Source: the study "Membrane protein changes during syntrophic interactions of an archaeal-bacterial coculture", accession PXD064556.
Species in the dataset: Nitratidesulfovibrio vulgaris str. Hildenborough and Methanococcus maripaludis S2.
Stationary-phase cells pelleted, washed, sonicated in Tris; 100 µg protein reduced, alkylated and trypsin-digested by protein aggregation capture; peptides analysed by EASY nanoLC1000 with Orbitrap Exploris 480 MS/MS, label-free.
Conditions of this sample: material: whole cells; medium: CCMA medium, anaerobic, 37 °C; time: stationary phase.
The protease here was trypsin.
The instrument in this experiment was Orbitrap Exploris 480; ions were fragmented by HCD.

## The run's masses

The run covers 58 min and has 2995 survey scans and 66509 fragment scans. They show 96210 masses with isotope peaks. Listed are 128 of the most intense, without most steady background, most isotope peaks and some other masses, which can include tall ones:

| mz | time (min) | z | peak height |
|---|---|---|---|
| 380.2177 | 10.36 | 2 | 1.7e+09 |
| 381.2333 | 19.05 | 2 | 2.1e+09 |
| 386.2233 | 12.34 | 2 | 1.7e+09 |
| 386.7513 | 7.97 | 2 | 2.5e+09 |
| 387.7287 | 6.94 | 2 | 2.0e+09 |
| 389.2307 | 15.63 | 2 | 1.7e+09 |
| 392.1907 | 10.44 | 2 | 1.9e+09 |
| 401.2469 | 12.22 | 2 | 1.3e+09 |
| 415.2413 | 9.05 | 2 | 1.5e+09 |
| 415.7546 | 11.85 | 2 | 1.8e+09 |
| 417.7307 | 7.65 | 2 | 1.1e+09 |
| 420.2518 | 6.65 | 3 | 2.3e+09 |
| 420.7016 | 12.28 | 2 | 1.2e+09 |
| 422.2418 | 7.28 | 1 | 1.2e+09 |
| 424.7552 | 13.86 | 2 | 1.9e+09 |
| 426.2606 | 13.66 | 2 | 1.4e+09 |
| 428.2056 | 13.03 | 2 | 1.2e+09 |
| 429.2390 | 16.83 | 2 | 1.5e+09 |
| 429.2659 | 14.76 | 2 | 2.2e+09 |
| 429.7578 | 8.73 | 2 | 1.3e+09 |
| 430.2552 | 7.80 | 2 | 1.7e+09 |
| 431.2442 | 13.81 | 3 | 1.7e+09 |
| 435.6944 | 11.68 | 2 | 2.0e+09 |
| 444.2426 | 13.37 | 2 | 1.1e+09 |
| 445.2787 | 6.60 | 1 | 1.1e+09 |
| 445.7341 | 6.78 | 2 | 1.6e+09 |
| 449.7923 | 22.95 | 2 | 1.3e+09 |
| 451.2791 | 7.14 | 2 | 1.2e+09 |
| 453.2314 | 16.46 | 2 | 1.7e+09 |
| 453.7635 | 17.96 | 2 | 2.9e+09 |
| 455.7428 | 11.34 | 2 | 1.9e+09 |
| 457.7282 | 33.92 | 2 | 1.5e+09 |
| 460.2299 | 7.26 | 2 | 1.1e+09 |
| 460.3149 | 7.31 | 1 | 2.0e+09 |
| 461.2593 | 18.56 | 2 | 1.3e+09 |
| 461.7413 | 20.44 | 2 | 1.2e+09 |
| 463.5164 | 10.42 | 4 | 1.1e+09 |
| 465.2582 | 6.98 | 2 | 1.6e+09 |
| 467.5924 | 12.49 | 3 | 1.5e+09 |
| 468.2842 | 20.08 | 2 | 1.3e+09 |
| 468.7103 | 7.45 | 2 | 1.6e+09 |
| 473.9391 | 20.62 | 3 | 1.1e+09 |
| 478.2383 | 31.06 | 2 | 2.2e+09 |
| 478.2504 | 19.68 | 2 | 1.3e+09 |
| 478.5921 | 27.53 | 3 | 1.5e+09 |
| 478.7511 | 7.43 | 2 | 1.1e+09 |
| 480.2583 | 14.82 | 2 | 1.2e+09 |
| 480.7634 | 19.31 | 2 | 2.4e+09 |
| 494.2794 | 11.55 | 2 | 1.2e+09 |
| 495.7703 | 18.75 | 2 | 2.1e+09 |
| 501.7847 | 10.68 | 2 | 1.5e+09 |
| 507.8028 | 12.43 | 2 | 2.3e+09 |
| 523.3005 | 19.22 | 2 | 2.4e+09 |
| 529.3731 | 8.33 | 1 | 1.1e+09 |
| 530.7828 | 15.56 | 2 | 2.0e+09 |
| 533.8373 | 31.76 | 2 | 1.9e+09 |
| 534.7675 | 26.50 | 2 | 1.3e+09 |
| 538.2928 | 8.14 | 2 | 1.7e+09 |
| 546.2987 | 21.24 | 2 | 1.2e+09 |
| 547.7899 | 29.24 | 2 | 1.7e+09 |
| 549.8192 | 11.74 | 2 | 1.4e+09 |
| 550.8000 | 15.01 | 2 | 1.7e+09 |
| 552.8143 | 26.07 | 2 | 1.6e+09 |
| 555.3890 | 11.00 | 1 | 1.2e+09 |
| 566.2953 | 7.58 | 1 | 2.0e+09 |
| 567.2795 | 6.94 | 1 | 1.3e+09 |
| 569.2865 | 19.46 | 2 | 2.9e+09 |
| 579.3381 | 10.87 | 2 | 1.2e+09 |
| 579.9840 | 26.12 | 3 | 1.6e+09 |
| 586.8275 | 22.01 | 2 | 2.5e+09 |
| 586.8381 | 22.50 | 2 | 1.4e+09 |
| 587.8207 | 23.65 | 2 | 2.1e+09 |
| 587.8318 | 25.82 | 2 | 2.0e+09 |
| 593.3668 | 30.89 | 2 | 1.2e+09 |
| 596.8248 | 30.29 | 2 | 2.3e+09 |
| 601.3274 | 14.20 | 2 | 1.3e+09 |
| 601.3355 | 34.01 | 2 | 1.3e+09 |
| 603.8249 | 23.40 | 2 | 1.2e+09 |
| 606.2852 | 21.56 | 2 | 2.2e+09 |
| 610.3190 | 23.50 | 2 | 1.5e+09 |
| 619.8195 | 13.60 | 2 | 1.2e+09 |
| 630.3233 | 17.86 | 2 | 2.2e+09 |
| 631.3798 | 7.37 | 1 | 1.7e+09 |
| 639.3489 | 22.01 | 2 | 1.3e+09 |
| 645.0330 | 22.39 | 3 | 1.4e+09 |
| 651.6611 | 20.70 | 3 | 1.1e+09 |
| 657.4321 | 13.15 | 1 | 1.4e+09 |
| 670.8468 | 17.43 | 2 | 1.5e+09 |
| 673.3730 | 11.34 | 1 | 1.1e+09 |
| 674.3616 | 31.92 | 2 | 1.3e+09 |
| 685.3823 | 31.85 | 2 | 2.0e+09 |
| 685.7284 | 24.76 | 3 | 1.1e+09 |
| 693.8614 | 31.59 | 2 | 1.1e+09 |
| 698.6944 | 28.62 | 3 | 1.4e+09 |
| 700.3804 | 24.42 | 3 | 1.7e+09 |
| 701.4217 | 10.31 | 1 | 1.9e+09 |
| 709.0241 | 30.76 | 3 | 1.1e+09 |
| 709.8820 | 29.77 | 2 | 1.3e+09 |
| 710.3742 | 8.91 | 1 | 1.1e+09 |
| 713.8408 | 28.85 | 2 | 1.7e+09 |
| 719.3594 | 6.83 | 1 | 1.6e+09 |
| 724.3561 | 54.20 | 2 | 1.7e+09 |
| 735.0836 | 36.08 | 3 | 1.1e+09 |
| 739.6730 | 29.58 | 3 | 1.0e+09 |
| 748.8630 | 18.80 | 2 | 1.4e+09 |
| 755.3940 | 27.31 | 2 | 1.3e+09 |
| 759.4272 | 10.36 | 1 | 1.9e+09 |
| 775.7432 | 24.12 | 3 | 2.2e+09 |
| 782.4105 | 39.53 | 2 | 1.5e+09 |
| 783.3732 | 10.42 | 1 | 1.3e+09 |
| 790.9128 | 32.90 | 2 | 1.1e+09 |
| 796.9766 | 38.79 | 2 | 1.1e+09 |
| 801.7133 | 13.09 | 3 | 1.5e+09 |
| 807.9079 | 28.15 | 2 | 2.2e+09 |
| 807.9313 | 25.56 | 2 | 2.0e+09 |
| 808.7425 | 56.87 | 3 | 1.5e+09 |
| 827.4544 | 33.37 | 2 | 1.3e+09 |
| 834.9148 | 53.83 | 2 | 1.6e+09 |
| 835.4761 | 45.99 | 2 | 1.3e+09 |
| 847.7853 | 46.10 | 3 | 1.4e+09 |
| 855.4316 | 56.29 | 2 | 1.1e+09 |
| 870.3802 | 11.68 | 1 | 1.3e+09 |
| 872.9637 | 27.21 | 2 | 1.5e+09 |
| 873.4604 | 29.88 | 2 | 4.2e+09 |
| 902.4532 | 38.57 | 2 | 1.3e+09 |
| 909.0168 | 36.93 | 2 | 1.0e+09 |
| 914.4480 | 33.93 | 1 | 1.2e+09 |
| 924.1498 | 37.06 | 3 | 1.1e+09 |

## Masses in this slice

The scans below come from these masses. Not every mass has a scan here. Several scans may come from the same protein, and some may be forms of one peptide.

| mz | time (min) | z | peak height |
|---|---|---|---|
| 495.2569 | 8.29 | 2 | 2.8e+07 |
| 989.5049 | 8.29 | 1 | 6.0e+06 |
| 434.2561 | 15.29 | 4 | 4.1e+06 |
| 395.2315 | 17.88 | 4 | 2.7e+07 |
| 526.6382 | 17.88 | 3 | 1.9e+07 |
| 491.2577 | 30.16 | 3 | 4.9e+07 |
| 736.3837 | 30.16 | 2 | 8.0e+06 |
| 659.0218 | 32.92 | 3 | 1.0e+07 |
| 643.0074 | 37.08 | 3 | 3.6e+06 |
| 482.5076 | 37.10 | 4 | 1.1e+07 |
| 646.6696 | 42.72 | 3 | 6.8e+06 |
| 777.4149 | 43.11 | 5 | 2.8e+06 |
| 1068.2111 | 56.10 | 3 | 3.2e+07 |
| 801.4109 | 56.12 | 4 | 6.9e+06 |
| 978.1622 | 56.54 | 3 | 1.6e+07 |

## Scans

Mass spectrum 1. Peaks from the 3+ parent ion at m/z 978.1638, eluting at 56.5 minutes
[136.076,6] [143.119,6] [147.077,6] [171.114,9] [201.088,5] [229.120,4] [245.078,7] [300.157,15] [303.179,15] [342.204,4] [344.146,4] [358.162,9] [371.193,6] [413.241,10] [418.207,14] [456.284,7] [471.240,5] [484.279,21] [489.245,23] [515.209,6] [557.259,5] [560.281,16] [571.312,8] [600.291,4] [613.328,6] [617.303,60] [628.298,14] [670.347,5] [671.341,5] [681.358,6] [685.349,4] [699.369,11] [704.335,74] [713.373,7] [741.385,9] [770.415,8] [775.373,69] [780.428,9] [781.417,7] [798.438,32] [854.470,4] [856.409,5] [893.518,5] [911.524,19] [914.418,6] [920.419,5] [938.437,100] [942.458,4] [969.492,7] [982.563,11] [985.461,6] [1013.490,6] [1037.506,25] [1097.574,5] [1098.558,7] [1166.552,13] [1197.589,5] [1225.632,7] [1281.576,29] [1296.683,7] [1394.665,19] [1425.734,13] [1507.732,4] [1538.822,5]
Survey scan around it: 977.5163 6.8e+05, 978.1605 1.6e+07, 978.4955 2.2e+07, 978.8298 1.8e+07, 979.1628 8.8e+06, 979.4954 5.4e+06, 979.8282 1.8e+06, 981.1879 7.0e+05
Match: GLELASQVLADGAAEILDEVYASGAADRQ (99%)
From: Porphobilinogen deaminase (hemC, Q72AV0, Nitratidesulfovibrio vulgaris)
Interpreted peaks: 147.077 = y1, 303.179 = y2, 418.207 = y3, 489.245 = y4, 560.281 = y5, 617.303 = y6, 704.335 = y7, 775.373 = y8, 938.437 = y9, 1037.506 = y10, 1166.552 = y11, 1281.576 = y12, 1394.665 = y13, 171.114 = b2, 300.157 = b3, 413.241 = b4, 484.279 = b5, 571.312 = b6, 699.369 = b7, 798.438 = b8, 911.524 = b9, 982.563 = b10, 1296.683 = b14, 1425.734 = b15, 1538.822 = b16, 920.419 = y9-H2O, 681.358 = b7-H2O, 780.428 = b8-H2O, 781.417 = b8-NH3, 893.518 = b9-H2O, 143.119 = a2, 456.284 = a5, 201.088 = internal-AE, 229.120 = internal-LD, 245.078 = internal-DE, 342.204 = internal-ILD, 344.146 = internal-DEV, 358.162 = internal-LDE, 136.076 = immonium Y

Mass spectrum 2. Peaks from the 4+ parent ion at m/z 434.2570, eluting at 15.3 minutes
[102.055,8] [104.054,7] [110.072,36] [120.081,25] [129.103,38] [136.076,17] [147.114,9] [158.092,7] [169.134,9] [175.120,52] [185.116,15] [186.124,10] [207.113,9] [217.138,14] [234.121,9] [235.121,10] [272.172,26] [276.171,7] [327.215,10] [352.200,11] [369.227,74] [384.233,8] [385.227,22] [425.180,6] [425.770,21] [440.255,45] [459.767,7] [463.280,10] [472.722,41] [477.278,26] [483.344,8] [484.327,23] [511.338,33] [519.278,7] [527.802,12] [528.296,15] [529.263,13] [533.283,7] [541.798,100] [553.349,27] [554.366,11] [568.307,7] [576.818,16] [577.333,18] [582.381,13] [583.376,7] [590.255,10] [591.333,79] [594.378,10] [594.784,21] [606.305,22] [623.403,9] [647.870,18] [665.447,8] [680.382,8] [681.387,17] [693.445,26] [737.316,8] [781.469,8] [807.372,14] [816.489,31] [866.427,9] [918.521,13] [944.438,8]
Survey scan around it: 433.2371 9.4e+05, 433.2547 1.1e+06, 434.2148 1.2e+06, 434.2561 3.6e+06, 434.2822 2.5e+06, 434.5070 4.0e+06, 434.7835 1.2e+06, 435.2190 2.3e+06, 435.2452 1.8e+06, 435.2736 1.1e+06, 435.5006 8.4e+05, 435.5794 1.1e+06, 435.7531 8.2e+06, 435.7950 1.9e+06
Match: RLGLAAPHHEVLAPPR (99%)
From: Porphobilinogen deaminase (hemC, Q72AV0, Nitratidesulfovibrio vulgaris)
Interpreted peaks: 175.120 = y1, 272.172 = y2, 369.227 = y3, 185.116 = y3++, 553.349 = y5, 781.469 = y7, 918.521 = y8, 459.767 = y8++, 528.296 = y9++, 576.818 = y10++, 327.215 = b3, 511.338 = b5, 582.381 = b6, 816.489 = b8, 477.278 = b9++, 541.798 = b10++, 591.333 = b11++, 647.870 = b12++, 158.092 = y1-NH3, 352.200 = y3-NH3, 568.307 = y10-NH3++, 533.283 = b10-NH3++, 483.344 = a5, 235.121 = internal-PH, 102.055 = immonium E, 110.072 = immonium H

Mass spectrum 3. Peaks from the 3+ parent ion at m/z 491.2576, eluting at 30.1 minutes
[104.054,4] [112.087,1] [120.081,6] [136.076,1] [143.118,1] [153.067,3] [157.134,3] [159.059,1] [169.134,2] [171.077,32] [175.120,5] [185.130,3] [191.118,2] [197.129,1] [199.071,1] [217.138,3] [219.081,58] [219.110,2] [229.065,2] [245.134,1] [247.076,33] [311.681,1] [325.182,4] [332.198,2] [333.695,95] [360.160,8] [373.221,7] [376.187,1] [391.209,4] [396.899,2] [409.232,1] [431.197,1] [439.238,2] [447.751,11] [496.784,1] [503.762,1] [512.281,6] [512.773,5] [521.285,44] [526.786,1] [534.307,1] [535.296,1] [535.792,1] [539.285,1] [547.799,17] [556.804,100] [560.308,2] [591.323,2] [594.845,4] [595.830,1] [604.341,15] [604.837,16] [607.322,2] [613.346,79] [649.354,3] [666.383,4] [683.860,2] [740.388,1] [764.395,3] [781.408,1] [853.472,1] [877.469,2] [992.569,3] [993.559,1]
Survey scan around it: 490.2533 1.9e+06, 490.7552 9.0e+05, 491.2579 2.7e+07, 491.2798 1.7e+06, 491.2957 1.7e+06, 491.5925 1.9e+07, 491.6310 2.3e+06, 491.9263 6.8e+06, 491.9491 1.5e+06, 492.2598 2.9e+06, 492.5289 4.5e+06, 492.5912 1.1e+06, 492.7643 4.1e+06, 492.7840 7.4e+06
Match: DMLAFLDHRPTR (99%)
From: Porphobilinogen deaminase (hemC, Q72AV0, Nitratidesulfovibrio vulgaris)
Interpreted peaks: 175.120 = y1, 373.221 = y3, 666.383 = y5, 333.695 = y5++, 781.408 = y6, 391.209 = y6++, 447.751 = y7++, 521.285 = y8++, 556.804 = y9++, 613.346 = y10++, 409.232 = y10+++, 247.076 = b2, 360.160 = b3, 431.197 = b4, 649.354 = y5-NH3, 325.182 = y5-NH3++, 877.469 = y7-NH3, 439.238 = y7-NH3++, 512.281 = y8-H2O++, 512.773 = y8-NH3++, 547.799 = y9-H2O++, 604.341 = y10-H2O++, 604.837 = y10-NH3++, 229.065 = b2-H2O, 219.081 = a2, 157.134 = internal-LA-CO, 185.130 = internal-LA, 217.138 = internal-ML-CO, 245.134 = internal-ML, 332.198 = internal-LAF, 376.187 = internal-FLD, 104.054 = immonium M, 112.087 = immonium R-NH3, 120.081 = immonium F

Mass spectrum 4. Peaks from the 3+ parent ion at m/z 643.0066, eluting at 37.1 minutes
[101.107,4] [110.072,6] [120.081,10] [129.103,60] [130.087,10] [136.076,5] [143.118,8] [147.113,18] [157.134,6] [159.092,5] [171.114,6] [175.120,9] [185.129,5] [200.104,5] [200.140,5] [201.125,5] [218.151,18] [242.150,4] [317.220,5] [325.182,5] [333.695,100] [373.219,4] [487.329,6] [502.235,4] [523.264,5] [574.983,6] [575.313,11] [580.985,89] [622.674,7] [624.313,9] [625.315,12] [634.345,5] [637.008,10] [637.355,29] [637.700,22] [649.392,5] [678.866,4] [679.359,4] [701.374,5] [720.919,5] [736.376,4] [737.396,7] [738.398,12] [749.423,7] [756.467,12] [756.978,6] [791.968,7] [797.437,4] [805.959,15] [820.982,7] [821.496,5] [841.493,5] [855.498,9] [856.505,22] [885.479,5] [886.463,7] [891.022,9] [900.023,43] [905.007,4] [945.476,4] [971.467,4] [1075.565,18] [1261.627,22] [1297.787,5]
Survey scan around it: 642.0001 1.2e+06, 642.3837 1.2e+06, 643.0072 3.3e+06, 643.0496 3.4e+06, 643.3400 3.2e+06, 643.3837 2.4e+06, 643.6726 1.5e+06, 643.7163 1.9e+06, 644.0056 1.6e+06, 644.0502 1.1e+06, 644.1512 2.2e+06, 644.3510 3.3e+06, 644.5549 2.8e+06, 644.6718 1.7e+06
Relative to scan 3, this peptide measures about 455.25 Da heavier. Shared peaks include scan 3's y1, y3 and y5++. Moved by the same mass: scan 3's b4 to 886.463 (b8 here).
Match: ADLRDMLAFLDHRPTR (90%)
From: Porphobilinogen deaminase (hemC, Q72AV0, Nitratidesulfovibrio vulgaris)
Interpreted peaks: 175.120 = y1, 373.219 = y3, 333.695 = y5++, 678.866 = y11++, 736.376 = y12++, 580.985 = y14+++, 886.463 = b8, 1261.627 = b11, 325.182 = y5-NH3++, 637.008 = p-H2O+++, 110.072 = immonium H, 120.081 = immonium F

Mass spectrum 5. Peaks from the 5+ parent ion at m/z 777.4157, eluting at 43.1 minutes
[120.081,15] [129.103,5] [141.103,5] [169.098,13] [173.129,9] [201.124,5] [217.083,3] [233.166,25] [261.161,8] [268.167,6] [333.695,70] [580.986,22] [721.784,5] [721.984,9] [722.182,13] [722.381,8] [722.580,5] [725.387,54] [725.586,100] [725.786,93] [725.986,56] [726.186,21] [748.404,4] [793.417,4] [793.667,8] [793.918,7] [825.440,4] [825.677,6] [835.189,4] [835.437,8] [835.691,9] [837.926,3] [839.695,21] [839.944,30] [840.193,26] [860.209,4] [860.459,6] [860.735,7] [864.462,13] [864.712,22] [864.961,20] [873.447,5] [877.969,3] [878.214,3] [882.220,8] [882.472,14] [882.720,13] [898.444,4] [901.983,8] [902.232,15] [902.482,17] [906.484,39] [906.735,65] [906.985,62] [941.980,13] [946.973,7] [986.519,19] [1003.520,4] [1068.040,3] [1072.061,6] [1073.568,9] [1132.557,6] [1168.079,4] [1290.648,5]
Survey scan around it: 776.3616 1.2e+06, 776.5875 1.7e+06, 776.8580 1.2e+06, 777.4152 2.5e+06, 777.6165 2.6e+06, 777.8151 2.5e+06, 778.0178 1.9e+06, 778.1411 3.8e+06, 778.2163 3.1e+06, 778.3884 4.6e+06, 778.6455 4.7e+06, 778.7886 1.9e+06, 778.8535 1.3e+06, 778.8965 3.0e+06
Match: FLPAVGQGALGIEFREDRADLRDMLAFLDHRPTR (50%); else anything else (50%)
From: Porphobilinogen deaminase (hemC, Q72AV0, Nitratidesulfovibrio vulgaris), if the peptide is right
Interpreted peaks: 333.695 = y5++, 580.986 = y14+++, 261.161 = b2, 1072.061 = b20++, 233.166 = a2, 120.081 = immonium F

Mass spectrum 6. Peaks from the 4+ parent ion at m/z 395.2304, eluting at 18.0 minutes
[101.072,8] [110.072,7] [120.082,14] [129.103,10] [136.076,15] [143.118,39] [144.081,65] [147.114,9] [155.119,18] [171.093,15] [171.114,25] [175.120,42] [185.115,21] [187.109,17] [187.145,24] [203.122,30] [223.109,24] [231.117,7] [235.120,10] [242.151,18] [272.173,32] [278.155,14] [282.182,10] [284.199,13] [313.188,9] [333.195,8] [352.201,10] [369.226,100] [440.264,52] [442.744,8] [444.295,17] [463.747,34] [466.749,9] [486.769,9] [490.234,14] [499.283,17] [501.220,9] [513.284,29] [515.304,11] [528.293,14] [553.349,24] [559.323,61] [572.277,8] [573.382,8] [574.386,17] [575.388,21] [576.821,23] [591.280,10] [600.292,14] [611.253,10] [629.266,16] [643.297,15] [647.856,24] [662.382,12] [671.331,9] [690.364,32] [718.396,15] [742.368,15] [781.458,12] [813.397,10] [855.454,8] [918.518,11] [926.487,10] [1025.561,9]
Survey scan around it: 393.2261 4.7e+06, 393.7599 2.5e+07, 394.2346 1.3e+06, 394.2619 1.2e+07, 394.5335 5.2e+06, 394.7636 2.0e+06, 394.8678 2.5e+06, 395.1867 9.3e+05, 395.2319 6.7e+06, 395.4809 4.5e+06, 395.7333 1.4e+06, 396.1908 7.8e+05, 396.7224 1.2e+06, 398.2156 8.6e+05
Relative to scan 2, the neutral mass is about 156.11 Da lighter. The peaks in common include scan 2's y2, y3, y3++, y5, y7, y8, y9++ and y10++. Shifted by that mass, divided by the ion's charge: scan 2's b3 to 171.114 (b2 here), b10++ to 463.747 (b9++ here), b11++ to 513.284 (b10++ here).
Match: LGLAAPHHEVLAPPR (99%)
From: Porphobilinogen deaminase (hemC, Q72AV0, Nitratidesulfovibrio vulgaris)
Interpreted peaks: 175.120 = y1, 272.173 = y2, 369.226 = y3, 185.115 = y3++, 440.264 = y4, 553.349 = y5, 781.458 = y7, 918.518 = y8, 528.293 = y9++, 576.821 = y10++, 647.856 = y12++, 171.114 = b2, 284.199 = b3, 926.487 = b9, 463.747 = b9++, 1025.561 = b10, 513.284 = b10++, 352.201 = y3-NH3, 143.118 = a2, 235.120 = internal-PH, 242.151 = internal-GLA, 282.182 = internal-LAP, 313.188 = internal-GLAA, 501.220 = internal-PHHE, 600.292 = internal-PHHEV, 110.072 = immonium H

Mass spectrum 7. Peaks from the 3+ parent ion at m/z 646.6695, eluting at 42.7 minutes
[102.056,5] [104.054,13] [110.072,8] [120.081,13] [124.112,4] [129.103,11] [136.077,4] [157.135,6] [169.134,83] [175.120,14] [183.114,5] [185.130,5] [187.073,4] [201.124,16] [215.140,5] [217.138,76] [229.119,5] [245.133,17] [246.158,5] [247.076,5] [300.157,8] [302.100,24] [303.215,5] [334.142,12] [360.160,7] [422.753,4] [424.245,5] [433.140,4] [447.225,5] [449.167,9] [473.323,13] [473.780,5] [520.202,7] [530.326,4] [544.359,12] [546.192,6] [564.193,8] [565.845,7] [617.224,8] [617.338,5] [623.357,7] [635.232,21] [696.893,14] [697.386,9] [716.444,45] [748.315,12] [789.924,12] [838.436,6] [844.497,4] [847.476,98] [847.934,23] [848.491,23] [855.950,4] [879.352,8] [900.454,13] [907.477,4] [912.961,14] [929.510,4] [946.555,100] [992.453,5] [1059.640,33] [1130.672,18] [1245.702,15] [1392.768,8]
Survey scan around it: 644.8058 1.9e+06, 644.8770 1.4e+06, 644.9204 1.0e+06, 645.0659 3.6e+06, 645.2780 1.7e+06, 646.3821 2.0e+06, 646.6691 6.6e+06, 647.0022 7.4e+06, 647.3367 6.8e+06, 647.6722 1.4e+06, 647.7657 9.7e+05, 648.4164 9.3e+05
Match: LMDGEFDAIVMATAGLKR (99%)
From: Porphobilinogen deaminase (hemC, Q72AV0, Nitratidesulfovibrio vulgaris)
Interpreted peaks: 175.120 = y1, 303.215 = y2, 473.323 = y4, 544.359 = y5, 716.444 = y7, 847.476 = y8, 424.245 = y8++, 946.555 = y9, 473.780 = y9++, 1059.640 = y10, 530.326 = y10++, 1130.672 = y11, 565.845 = y11++, 1245.702 = y12, 623.357 = y12++, 1392.768 = y13, 696.893 = y13++, 789.924 = y15++, 912.961 = y17++, 245.133 = b2, 360.160 = b3, 879.352 = b8, 992.453 = b9, 838.436 = y16-H2O++, 217.138 = a2, 157.135 = internal-AI-CO, 185.130 = internal-AI, 187.073 = internal-GE, 247.076 = internal-MD, 300.157 = internal-DAI, 302.100 = internal-DGE, 334.142 = internal-GEF, 433.140 = internal-MDGE, 447.225 = internal-FDAI, 449.167 = internal-DGEF, 102.056 = immonium E, 104.054 = immonium M, 120.081 = immonium F

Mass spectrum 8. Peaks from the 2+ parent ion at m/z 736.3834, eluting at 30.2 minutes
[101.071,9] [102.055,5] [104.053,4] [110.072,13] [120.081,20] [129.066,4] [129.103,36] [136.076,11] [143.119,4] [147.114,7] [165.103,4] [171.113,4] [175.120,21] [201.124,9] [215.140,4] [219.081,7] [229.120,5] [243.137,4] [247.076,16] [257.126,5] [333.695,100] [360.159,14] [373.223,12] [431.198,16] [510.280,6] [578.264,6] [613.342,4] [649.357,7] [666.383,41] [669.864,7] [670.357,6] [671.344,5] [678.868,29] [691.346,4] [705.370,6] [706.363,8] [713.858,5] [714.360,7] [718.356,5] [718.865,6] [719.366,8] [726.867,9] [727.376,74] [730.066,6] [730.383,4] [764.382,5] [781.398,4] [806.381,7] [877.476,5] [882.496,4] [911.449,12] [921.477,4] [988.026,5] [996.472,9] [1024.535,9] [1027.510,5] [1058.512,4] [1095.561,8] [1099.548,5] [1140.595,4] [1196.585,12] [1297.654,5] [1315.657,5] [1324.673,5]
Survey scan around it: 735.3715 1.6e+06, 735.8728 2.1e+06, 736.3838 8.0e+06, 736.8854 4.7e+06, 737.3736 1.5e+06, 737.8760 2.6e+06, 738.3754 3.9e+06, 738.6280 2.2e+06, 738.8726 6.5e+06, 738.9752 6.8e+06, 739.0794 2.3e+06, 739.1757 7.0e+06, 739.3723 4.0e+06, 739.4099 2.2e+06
Same neutral mass as scan 3, in a different charge state and at about the same time. The peaks in common include scan 3's b2, b3, b4, y1, y3, y5, y6 and y10++.
Match: DMLAFLDHRPTR (99%)
From: Porphobilinogen deaminase (hemC, Q72AV0, Nitratidesulfovibrio vulgaris)
Interpreted peaks: 175.120 = y1, 373.223 = y3, 666.383 = y5, 781.398 = y6, 613.342 = y10++, 678.868 = y11++, 247.076 = b2, 360.159 = b3, 431.198 = b4, 578.264 = b5, 691.346 = b6, 806.381 = b7, 1099.548 = b9, 1196.585 = b10, 1297.654 = b11, 649.357 = y5-NH3, 764.382 = y6-NH3, 877.476 = y7-NH3, 1024.535 = y8-NH3, 1095.561 = y9-NH3, 669.864 = y11-H2O++, 670.357 = y11-NH3++, 219.081 = a2, 727.376 = p-H2O++, 201.124 = internal-LD-CO, 229.120 = internal-LD, 104.053 = immonium M, 110.072 = immonium H, 120.081 = immonium F

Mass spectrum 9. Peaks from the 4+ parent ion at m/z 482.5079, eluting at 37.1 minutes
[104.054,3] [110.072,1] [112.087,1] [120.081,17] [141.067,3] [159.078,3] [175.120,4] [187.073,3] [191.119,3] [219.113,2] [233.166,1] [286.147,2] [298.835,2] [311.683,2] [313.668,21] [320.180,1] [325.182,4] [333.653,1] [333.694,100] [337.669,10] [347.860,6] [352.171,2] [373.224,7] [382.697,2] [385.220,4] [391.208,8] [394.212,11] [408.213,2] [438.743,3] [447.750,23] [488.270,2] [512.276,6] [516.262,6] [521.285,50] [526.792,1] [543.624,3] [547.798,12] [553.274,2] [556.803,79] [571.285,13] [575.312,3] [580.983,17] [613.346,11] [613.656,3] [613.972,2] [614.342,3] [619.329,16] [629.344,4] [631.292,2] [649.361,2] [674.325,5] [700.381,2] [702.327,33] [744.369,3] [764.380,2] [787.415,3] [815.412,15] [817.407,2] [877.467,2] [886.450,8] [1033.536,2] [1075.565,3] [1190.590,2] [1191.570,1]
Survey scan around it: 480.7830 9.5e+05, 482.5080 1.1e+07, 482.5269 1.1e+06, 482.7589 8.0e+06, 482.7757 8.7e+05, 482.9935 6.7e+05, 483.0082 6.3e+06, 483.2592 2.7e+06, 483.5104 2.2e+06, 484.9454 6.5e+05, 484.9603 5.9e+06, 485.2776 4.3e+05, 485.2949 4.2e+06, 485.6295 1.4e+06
Same neutral mass as scan 4, at another charge and at about the same time. Shared peaks include scan 4's b8, y1, y3, y5++ and y14+++.
Match: ADLRDMLAFLDHRPTR (99%)
From: Porphobilinogen deaminase (hemC, Q72AV0, Nitratidesulfovibrio vulgaris)
Interpreted peaks: 175.120 = y1, 373.224 = y3, 333.694 = y5++, 391.208 = y6++, 447.750 = y7++, 298.835 = y7+++, 521.285 = y8++, 347.860 = y8+++, 556.803 = y9++, 613.346 = y10++, 580.983 = y14+++, 619.329 = y15+++, 187.073 = b2, 571.285 = b5, 286.147 = b5++, 702.327 = b6, 815.412 = b7, 408.213 = b7++, 886.450 = b8, 649.361 = y5-NH3, 325.182 = y5-NH3++, 764.380 = y6-NH3, 382.697 = y6-NH3++, 877.467 = y7-NH3, 438.743 = y7-H2O++, 512.276 = y8-H2O++, 547.798 = y9-H2O++, 553.274 = b5-H2O, 159.078 = a2, 787.415 = a7, 191.119 = internal-AF-CO, 219.113 = internal-AF, 385.220 = internal-DLR, 516.262 = internal-LRDM, 104.054 = immonium M, 110.072 = immonium H, 112.087 = immonium R-NH3, 120.081 = immonium F

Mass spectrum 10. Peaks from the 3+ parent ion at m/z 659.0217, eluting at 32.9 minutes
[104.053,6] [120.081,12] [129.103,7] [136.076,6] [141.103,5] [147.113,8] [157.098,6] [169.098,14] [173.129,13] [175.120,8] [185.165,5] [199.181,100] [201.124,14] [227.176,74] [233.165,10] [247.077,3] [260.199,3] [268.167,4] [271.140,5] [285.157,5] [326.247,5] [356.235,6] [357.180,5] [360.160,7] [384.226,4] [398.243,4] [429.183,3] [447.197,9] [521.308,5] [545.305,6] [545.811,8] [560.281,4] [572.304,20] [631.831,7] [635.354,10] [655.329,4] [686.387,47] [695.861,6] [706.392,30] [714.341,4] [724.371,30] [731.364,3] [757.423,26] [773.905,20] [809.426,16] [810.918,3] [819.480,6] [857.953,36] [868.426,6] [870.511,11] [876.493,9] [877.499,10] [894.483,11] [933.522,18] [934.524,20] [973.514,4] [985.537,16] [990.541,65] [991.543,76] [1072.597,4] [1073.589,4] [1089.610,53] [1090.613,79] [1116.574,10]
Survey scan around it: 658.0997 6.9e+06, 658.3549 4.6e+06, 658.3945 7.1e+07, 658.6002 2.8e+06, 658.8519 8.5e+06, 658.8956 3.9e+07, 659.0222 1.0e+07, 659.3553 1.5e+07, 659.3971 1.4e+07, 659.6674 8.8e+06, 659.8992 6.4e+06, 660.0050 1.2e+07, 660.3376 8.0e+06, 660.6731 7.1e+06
Match: FLPAVGQGALGIEFREDR (90%)
From: Porphobilinogen deaminase (hemC, Q72AV0, Nitratidesulfovibrio vulgaris)
Interpreted peaks: 175.120 = y1, 631.831 = y11++, 695.861 = y12++, 724.371 = y13++, 773.905 = y14++, 809.426 = y15++, 857.953 = y16++, 572.304 = y16+++, 233.165 = a2, 120.081 = immonium F
Likely co-fragmented peptide: LIVGGGIANNFIK (2+), giving 147.113 = y1, 227.176 = b2, 260.199 = y2, 326.247 = b3, 521.308 = y4, 635.354 = y5, 706.392 = y6, 819.480 = y7, 876.493 = y8, 933.522 = y9, 990.541 = y10, 1089.610 = y11

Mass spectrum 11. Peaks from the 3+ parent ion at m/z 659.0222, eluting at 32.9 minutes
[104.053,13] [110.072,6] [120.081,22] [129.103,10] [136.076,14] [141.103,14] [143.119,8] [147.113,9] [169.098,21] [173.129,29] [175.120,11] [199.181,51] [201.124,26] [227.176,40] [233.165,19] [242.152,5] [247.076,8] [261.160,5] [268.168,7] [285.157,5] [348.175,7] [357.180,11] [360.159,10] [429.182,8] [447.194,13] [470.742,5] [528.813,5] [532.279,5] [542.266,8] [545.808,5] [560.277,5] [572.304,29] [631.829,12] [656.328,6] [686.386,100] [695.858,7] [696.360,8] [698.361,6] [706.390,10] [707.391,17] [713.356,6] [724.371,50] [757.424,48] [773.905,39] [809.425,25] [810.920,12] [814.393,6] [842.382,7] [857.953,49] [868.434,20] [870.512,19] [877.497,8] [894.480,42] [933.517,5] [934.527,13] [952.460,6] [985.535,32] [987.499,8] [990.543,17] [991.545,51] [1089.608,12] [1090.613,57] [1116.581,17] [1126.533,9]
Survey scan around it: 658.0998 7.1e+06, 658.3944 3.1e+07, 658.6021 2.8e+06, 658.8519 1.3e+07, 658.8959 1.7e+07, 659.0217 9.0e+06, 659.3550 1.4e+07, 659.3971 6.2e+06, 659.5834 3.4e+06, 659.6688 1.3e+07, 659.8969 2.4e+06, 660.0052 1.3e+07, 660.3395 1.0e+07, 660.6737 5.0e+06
Same precursor as scan 10 and at about the same time. The peaks in common include scan 10's y1, y11++, y12++, y13++, y14++, y15++, y16++ and y16+++.
Match: FLPAVGQGALGIEFREDR (90%)
From: Porphobilinogen deaminase (hemC, Q72AV0, Nitratidesulfovibrio vulgaris)
Interpreted peaks: 175.120 = y1, 631.829 = y11++, 695.858 = y12++, 724.371 = y13++, 773.905 = y14++, 809.425 = y15++, 857.953 = y16++, 572.304 = y16+++, 261.160 = b2, 1116.581 = y9-H2O, 233.165 = a2, 242.152 = internal-GAL, 268.168 = internal-PAV, 285.157 = internal-VGQ, 120.081 = immonium F, 696.360 = y12++ M+1
Likely co-fragmented peptide: SLMDLAPETALR (2+), giving 201.124 = b2, 447.194 = b4, 560.277 = b5, 686.386 = y6, 757.424 = y7, 870.512 = y8, 985.535 = y9

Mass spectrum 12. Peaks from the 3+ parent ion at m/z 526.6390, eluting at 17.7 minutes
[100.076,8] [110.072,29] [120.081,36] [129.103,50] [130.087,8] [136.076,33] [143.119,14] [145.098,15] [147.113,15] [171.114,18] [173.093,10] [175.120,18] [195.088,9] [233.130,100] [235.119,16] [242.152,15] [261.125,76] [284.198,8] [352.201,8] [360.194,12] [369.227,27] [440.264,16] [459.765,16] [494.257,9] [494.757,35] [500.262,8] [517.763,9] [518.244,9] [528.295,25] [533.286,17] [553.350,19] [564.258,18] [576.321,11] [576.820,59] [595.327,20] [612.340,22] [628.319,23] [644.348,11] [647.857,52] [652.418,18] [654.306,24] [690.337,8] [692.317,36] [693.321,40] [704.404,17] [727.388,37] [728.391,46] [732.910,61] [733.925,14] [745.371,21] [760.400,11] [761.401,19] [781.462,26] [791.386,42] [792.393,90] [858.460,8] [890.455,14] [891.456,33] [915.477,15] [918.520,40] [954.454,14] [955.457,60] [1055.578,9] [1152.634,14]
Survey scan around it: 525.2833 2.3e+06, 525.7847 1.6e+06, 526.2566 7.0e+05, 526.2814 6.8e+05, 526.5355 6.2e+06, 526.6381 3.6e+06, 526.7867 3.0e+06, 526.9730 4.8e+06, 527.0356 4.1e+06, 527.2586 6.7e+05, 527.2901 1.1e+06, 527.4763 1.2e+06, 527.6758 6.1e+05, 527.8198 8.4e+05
Same neutral mass as scan 6, at another charge and at about the same time. The peaks in common include scan 6's y3, y4, y5, y7, y8, y9++, y10++ and y12++.
Match: LGLAAPHHEVLAPPR (99%)
From: Porphobilinogen deaminase (hemC, Q72AV0, Nitratidesulfovibrio vulgaris)
Interpreted peaks: 175.120 = y1, 369.227 = y3, 440.264 = y4, 553.350 = y5, 652.418 = y6, 781.462 = y7, 918.520 = y8, 459.765 = y8++, 1055.578 = y9, 528.295 = y9++, 1152.634 = y10, 576.820 = y10++, 612.340 = y11++, 647.857 = y12++, 704.404 = y13++, 732.910 = y14++, 171.114 = b2, 284.198 = b3, 352.201 = y3-NH3, 143.119 = a2, 242.152 = internal-GLA, 110.072 = immonium H
Likely co-fragmented peptide: HGLPDNLMR (2+), giving 195.088 = b2, 533.286 = y4, 745.371 = y6, 858.460 = y7, 915.477 = y8

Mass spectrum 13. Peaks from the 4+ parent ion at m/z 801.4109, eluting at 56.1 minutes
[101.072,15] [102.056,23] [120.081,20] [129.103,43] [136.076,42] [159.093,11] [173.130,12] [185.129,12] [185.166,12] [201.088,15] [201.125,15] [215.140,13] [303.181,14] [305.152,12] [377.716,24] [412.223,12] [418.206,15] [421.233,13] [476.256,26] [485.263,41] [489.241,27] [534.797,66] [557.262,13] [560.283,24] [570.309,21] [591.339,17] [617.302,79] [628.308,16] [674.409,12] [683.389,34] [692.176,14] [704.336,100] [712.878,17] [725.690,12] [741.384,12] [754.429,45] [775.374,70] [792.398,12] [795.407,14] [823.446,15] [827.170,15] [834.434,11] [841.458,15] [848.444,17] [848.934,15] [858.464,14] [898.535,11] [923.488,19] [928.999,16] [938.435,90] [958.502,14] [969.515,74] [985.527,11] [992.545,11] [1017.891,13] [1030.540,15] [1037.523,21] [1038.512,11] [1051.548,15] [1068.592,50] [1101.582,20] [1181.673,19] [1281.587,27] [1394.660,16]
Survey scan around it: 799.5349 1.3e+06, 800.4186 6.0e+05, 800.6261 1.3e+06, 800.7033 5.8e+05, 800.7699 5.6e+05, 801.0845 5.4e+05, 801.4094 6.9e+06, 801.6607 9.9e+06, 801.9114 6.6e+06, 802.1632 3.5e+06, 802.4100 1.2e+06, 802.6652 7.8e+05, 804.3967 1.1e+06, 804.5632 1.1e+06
Compared with scan 1, the neutral mass is about 270.14 Da heavier. Shared peaks include scan 1's y5, y6, y7, y8, y9, y10, y12 and y13. Shifted by that mass: scan 1's b3 to 570.309 (b5 here), b4 to 683.389 (b6 here), b5 to 754.429 (b7 here), b6 to 841.458 (b8 here), b7 to 969.515 (b9 here).
Match: NRGLELASQVLADGAAEILDEVYASGAADRQ (99%)
From: Porphobilinogen deaminase (hemC, Q72AV0, Nitratidesulfovibrio vulgaris)
Interpreted peaks: 303.181 = y2, 418.206 = y3, 489.241 = y4, 560.283 = y5, 617.302 = y6, 704.336 = y7, 775.374 = y8, 938.435 = y9, 1037.523 = y10, 1281.587 = y12, 1394.660 = y13, 570.309 = b5, 683.389 = b6, 754.429 = b7, 377.716 = b7++, 841.458 = b8, 421.233 = b8++, 969.515 = b9, 485.263 = b9++, 1068.592 = b10, 534.797 = b10++, 1181.673 = b11, 591.339 = b11++, 712.878 = b14++, 848.444 = b17++, 823.446 = b8-H2O, 412.223 = b8-H2O++, 476.256 = b9-H2O++, 1051.548 = b10-NH3, 185.129 = internal-LA, 201.088 = internal-AE, 101.072 = immonium Q, 102.056 = immonium E, 136.076 = immonium Y

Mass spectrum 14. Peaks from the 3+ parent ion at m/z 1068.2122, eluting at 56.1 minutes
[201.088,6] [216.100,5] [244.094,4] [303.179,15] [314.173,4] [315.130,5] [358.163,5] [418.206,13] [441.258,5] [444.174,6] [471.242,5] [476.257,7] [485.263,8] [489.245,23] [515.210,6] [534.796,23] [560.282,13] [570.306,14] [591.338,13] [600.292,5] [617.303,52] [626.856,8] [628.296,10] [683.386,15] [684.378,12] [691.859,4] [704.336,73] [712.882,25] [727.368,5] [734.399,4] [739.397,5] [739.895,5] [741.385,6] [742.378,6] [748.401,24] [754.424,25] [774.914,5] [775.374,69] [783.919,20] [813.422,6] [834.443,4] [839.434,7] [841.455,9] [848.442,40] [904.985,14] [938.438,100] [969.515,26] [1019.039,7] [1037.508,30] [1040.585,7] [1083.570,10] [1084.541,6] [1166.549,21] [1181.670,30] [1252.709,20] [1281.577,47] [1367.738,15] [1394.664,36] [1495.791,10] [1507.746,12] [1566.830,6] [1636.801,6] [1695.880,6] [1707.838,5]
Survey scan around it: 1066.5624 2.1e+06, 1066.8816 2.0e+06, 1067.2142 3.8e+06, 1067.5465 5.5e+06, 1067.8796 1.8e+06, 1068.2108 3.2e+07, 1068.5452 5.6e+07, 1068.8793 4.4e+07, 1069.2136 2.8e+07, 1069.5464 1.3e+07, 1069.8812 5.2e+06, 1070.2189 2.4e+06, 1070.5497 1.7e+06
The same neutral mass as scan 13, at another charge and at about the same time. Recurring here: scan 13's y5, y6, y7, y8, y9, y10, y12 and y13.
Match: NRGLELASQVLADGAAEILDEVYASGAADRQ (99%)
From: Porphobilinogen deaminase (hemC, Q72AV0, Nitratidesulfovibrio vulgaris)
Interpreted peaks: 303.179 = y2, 418.206 = y3, 489.245 = y4, 560.282 = y5, 617.303 = y6, 704.336 = y7, 775.374 = y8, 938.438 = y9, 1037.508 = y10, 1166.549 = y11, 1281.577 = y12, 1394.664 = y13, 1507.746 = y14, 1636.801 = y15, 1707.838 = y16, 441.258 = b4, 570.306 = b5, 683.386 = b6, 754.424 = b7, 841.455 = b8, 969.515 = b9, 485.263 = b9++, 534.796 = b10++, 1181.670 = b11, 591.338 = b11++, 1252.709 = b12, 626.856 = b12++, 1367.738 = b13, 712.882 = b14++, 1495.791 = b15, 748.401 = b15++, 1566.830 = b16, 783.919 = b16++, 1695.880 = b17, 848.442 = b17++, 904.985 = b18++, 1019.039 = b20++, 1083.570 = b21++, 476.257 = b9-H2O++, 739.397 = b15-H2O++, 774.914 = b16-H2O++, 839.434 = b17-H2O++, 201.088 = internal-AE, 216.100 = internal-SQ, 244.094 = internal-ADG, 314.173 = internal-ELA, 315.130 = internal-ADGA, 358.163 = internal-LDE, 739.895 = b15-H2O++ M+1

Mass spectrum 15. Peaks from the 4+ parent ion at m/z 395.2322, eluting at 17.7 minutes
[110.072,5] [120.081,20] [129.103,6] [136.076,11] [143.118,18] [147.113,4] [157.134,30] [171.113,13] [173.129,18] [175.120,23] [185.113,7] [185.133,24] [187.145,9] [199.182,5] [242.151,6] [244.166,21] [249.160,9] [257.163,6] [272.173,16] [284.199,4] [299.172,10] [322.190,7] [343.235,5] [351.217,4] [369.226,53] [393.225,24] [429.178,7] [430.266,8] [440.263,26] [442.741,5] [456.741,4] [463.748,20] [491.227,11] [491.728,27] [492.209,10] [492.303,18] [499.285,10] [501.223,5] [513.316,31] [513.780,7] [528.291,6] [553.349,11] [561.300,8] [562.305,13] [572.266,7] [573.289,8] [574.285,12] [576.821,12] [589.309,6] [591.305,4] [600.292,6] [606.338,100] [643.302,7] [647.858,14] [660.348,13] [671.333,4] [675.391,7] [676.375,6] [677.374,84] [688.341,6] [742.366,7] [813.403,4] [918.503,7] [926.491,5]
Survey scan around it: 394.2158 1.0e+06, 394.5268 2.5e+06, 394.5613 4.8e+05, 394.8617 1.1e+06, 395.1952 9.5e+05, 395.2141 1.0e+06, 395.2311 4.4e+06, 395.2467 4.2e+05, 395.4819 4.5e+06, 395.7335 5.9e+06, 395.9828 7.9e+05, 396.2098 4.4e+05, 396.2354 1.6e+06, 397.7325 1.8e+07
Same neutral mass as scan 12, in a different charge state and at about the same time. The peaks in common include that scan's b3, y1, y3, y4, y5, y9++, y10++ and y12++.
Match: LGLAAPHHEVLAPPR (99%)
From: Porphobilinogen deaminase (hemC, Q72AV0, Nitratidesulfovibrio vulgaris)
Interpreted peaks: 175.120 = y1, 272.173 = y2, 369.226 = y3, 185.113 = y3++, 440.263 = y4, 553.349 = y5, 528.291 = y9++, 576.821 = y10++, 647.858 = y12++, 171.113 = b2, 284.199 = b3, 926.491 = b9, 463.748 = b9++, 351.217 = y3-H2O, 143.118 = a2, 242.151 = internal-GLA, 501.223 = internal-PHHE, 600.292 = internal-PHHEV, 110.072 = immonium H
Likely co-fragmented peptide: IANVAFR (2+), giving 299.172 = b3, 322.190 = y2, 393.225 = y3, 606.338 = y5, 677.374 = y6

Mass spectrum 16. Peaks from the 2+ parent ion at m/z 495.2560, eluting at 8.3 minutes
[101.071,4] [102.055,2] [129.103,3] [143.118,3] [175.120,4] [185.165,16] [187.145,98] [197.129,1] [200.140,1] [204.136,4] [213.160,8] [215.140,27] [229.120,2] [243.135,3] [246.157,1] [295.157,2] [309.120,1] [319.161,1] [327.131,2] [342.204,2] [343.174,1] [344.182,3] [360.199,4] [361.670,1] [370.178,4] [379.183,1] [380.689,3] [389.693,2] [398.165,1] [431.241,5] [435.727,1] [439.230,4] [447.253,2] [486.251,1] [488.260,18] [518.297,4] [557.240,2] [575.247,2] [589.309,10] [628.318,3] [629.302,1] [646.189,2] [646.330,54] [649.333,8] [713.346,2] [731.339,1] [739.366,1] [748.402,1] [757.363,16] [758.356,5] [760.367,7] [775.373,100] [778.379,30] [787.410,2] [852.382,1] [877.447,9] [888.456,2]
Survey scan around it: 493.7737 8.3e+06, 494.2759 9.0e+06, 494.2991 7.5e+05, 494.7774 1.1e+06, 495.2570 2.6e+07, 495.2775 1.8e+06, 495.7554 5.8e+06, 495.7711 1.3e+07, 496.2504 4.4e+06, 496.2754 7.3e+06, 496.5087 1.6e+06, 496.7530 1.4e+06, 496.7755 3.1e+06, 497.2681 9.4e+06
Match: TLEGTGANAR (99%)
From: Porphobilinogen deaminase (hemC, Q72AV0, Nitratidesulfovibrio vulgaris)
Interpreted peaks: 175.120 = y1, 246.157 = y2, 360.199 = y3, 431.241 = y4, 488.260 = y5, 589.309 = y6, 295.157 = y6++, 646.330 = y7, 775.373 = y8, 888.456 = y9, 215.140 = b2, 344.182 = b3, 343.174 = y3-NH3, 628.318 = y7-H2O, 629.302 = y7-NH3, 757.363 = y8-H2O, 379.183 = y8-H2O++, 435.727 = y9-H2O++, 197.129 = b2-H2O, 187.145 = a2, 486.251 = p-H2O++, 243.135 = internal-LE, 102.055 = immonium E

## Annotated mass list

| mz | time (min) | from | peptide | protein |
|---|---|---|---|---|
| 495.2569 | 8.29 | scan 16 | TLEGTGANAR | hemC |
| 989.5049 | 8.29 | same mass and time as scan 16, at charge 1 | TLEGTGANAR | hemC |
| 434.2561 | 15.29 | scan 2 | RLGLAAPHHEVLAPPR | hemC |
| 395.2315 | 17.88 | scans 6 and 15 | LGLAAPHHEVLAPPR | hemC |
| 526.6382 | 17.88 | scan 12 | LGLAAPHHEVLAPPR | hemC |
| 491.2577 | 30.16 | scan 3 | DMLAFLDHRPTR | hemC |
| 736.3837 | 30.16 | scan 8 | DMLAFLDHRPTR | hemC |
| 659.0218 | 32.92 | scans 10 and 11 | FLPAVGQGALGIEFREDR | hemC |
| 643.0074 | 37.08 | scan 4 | ADLRDMLAFLDHRPTR | hemC |
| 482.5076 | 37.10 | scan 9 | ADLRDMLAFLDHRPTR | hemC |
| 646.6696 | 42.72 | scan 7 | LMDGEFDAIVMATAGLKR | hemC |
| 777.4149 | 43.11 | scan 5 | FLPAVGQGALGIEFREDRADLRDMLAFLDHRPTR (uncertain) | hemC, if the peptide is right |
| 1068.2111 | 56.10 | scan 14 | NRGLELASQVLADGAAEILDEVYASGAADRQ | hemC |
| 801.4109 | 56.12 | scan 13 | NRGLELASQVLADGAAEILDEVYASGAADRQ | hemC |
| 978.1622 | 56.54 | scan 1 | GLELASQVLADGAAEILDEVYASGAADRQ | hemC |

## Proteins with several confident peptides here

- Scans 1, 2, 3, 4, 6, 7, 8, 9, 10, 11, 12, 13, 14, 15 and 16: 9 peptides of Porphobilinogen deaminase (hemC, Q72AV0, Nitratidesulfovibrio vulgaris). These scans cover residues 158-224 and 275-315 of its 315 residues. Scan 5 may belong here too.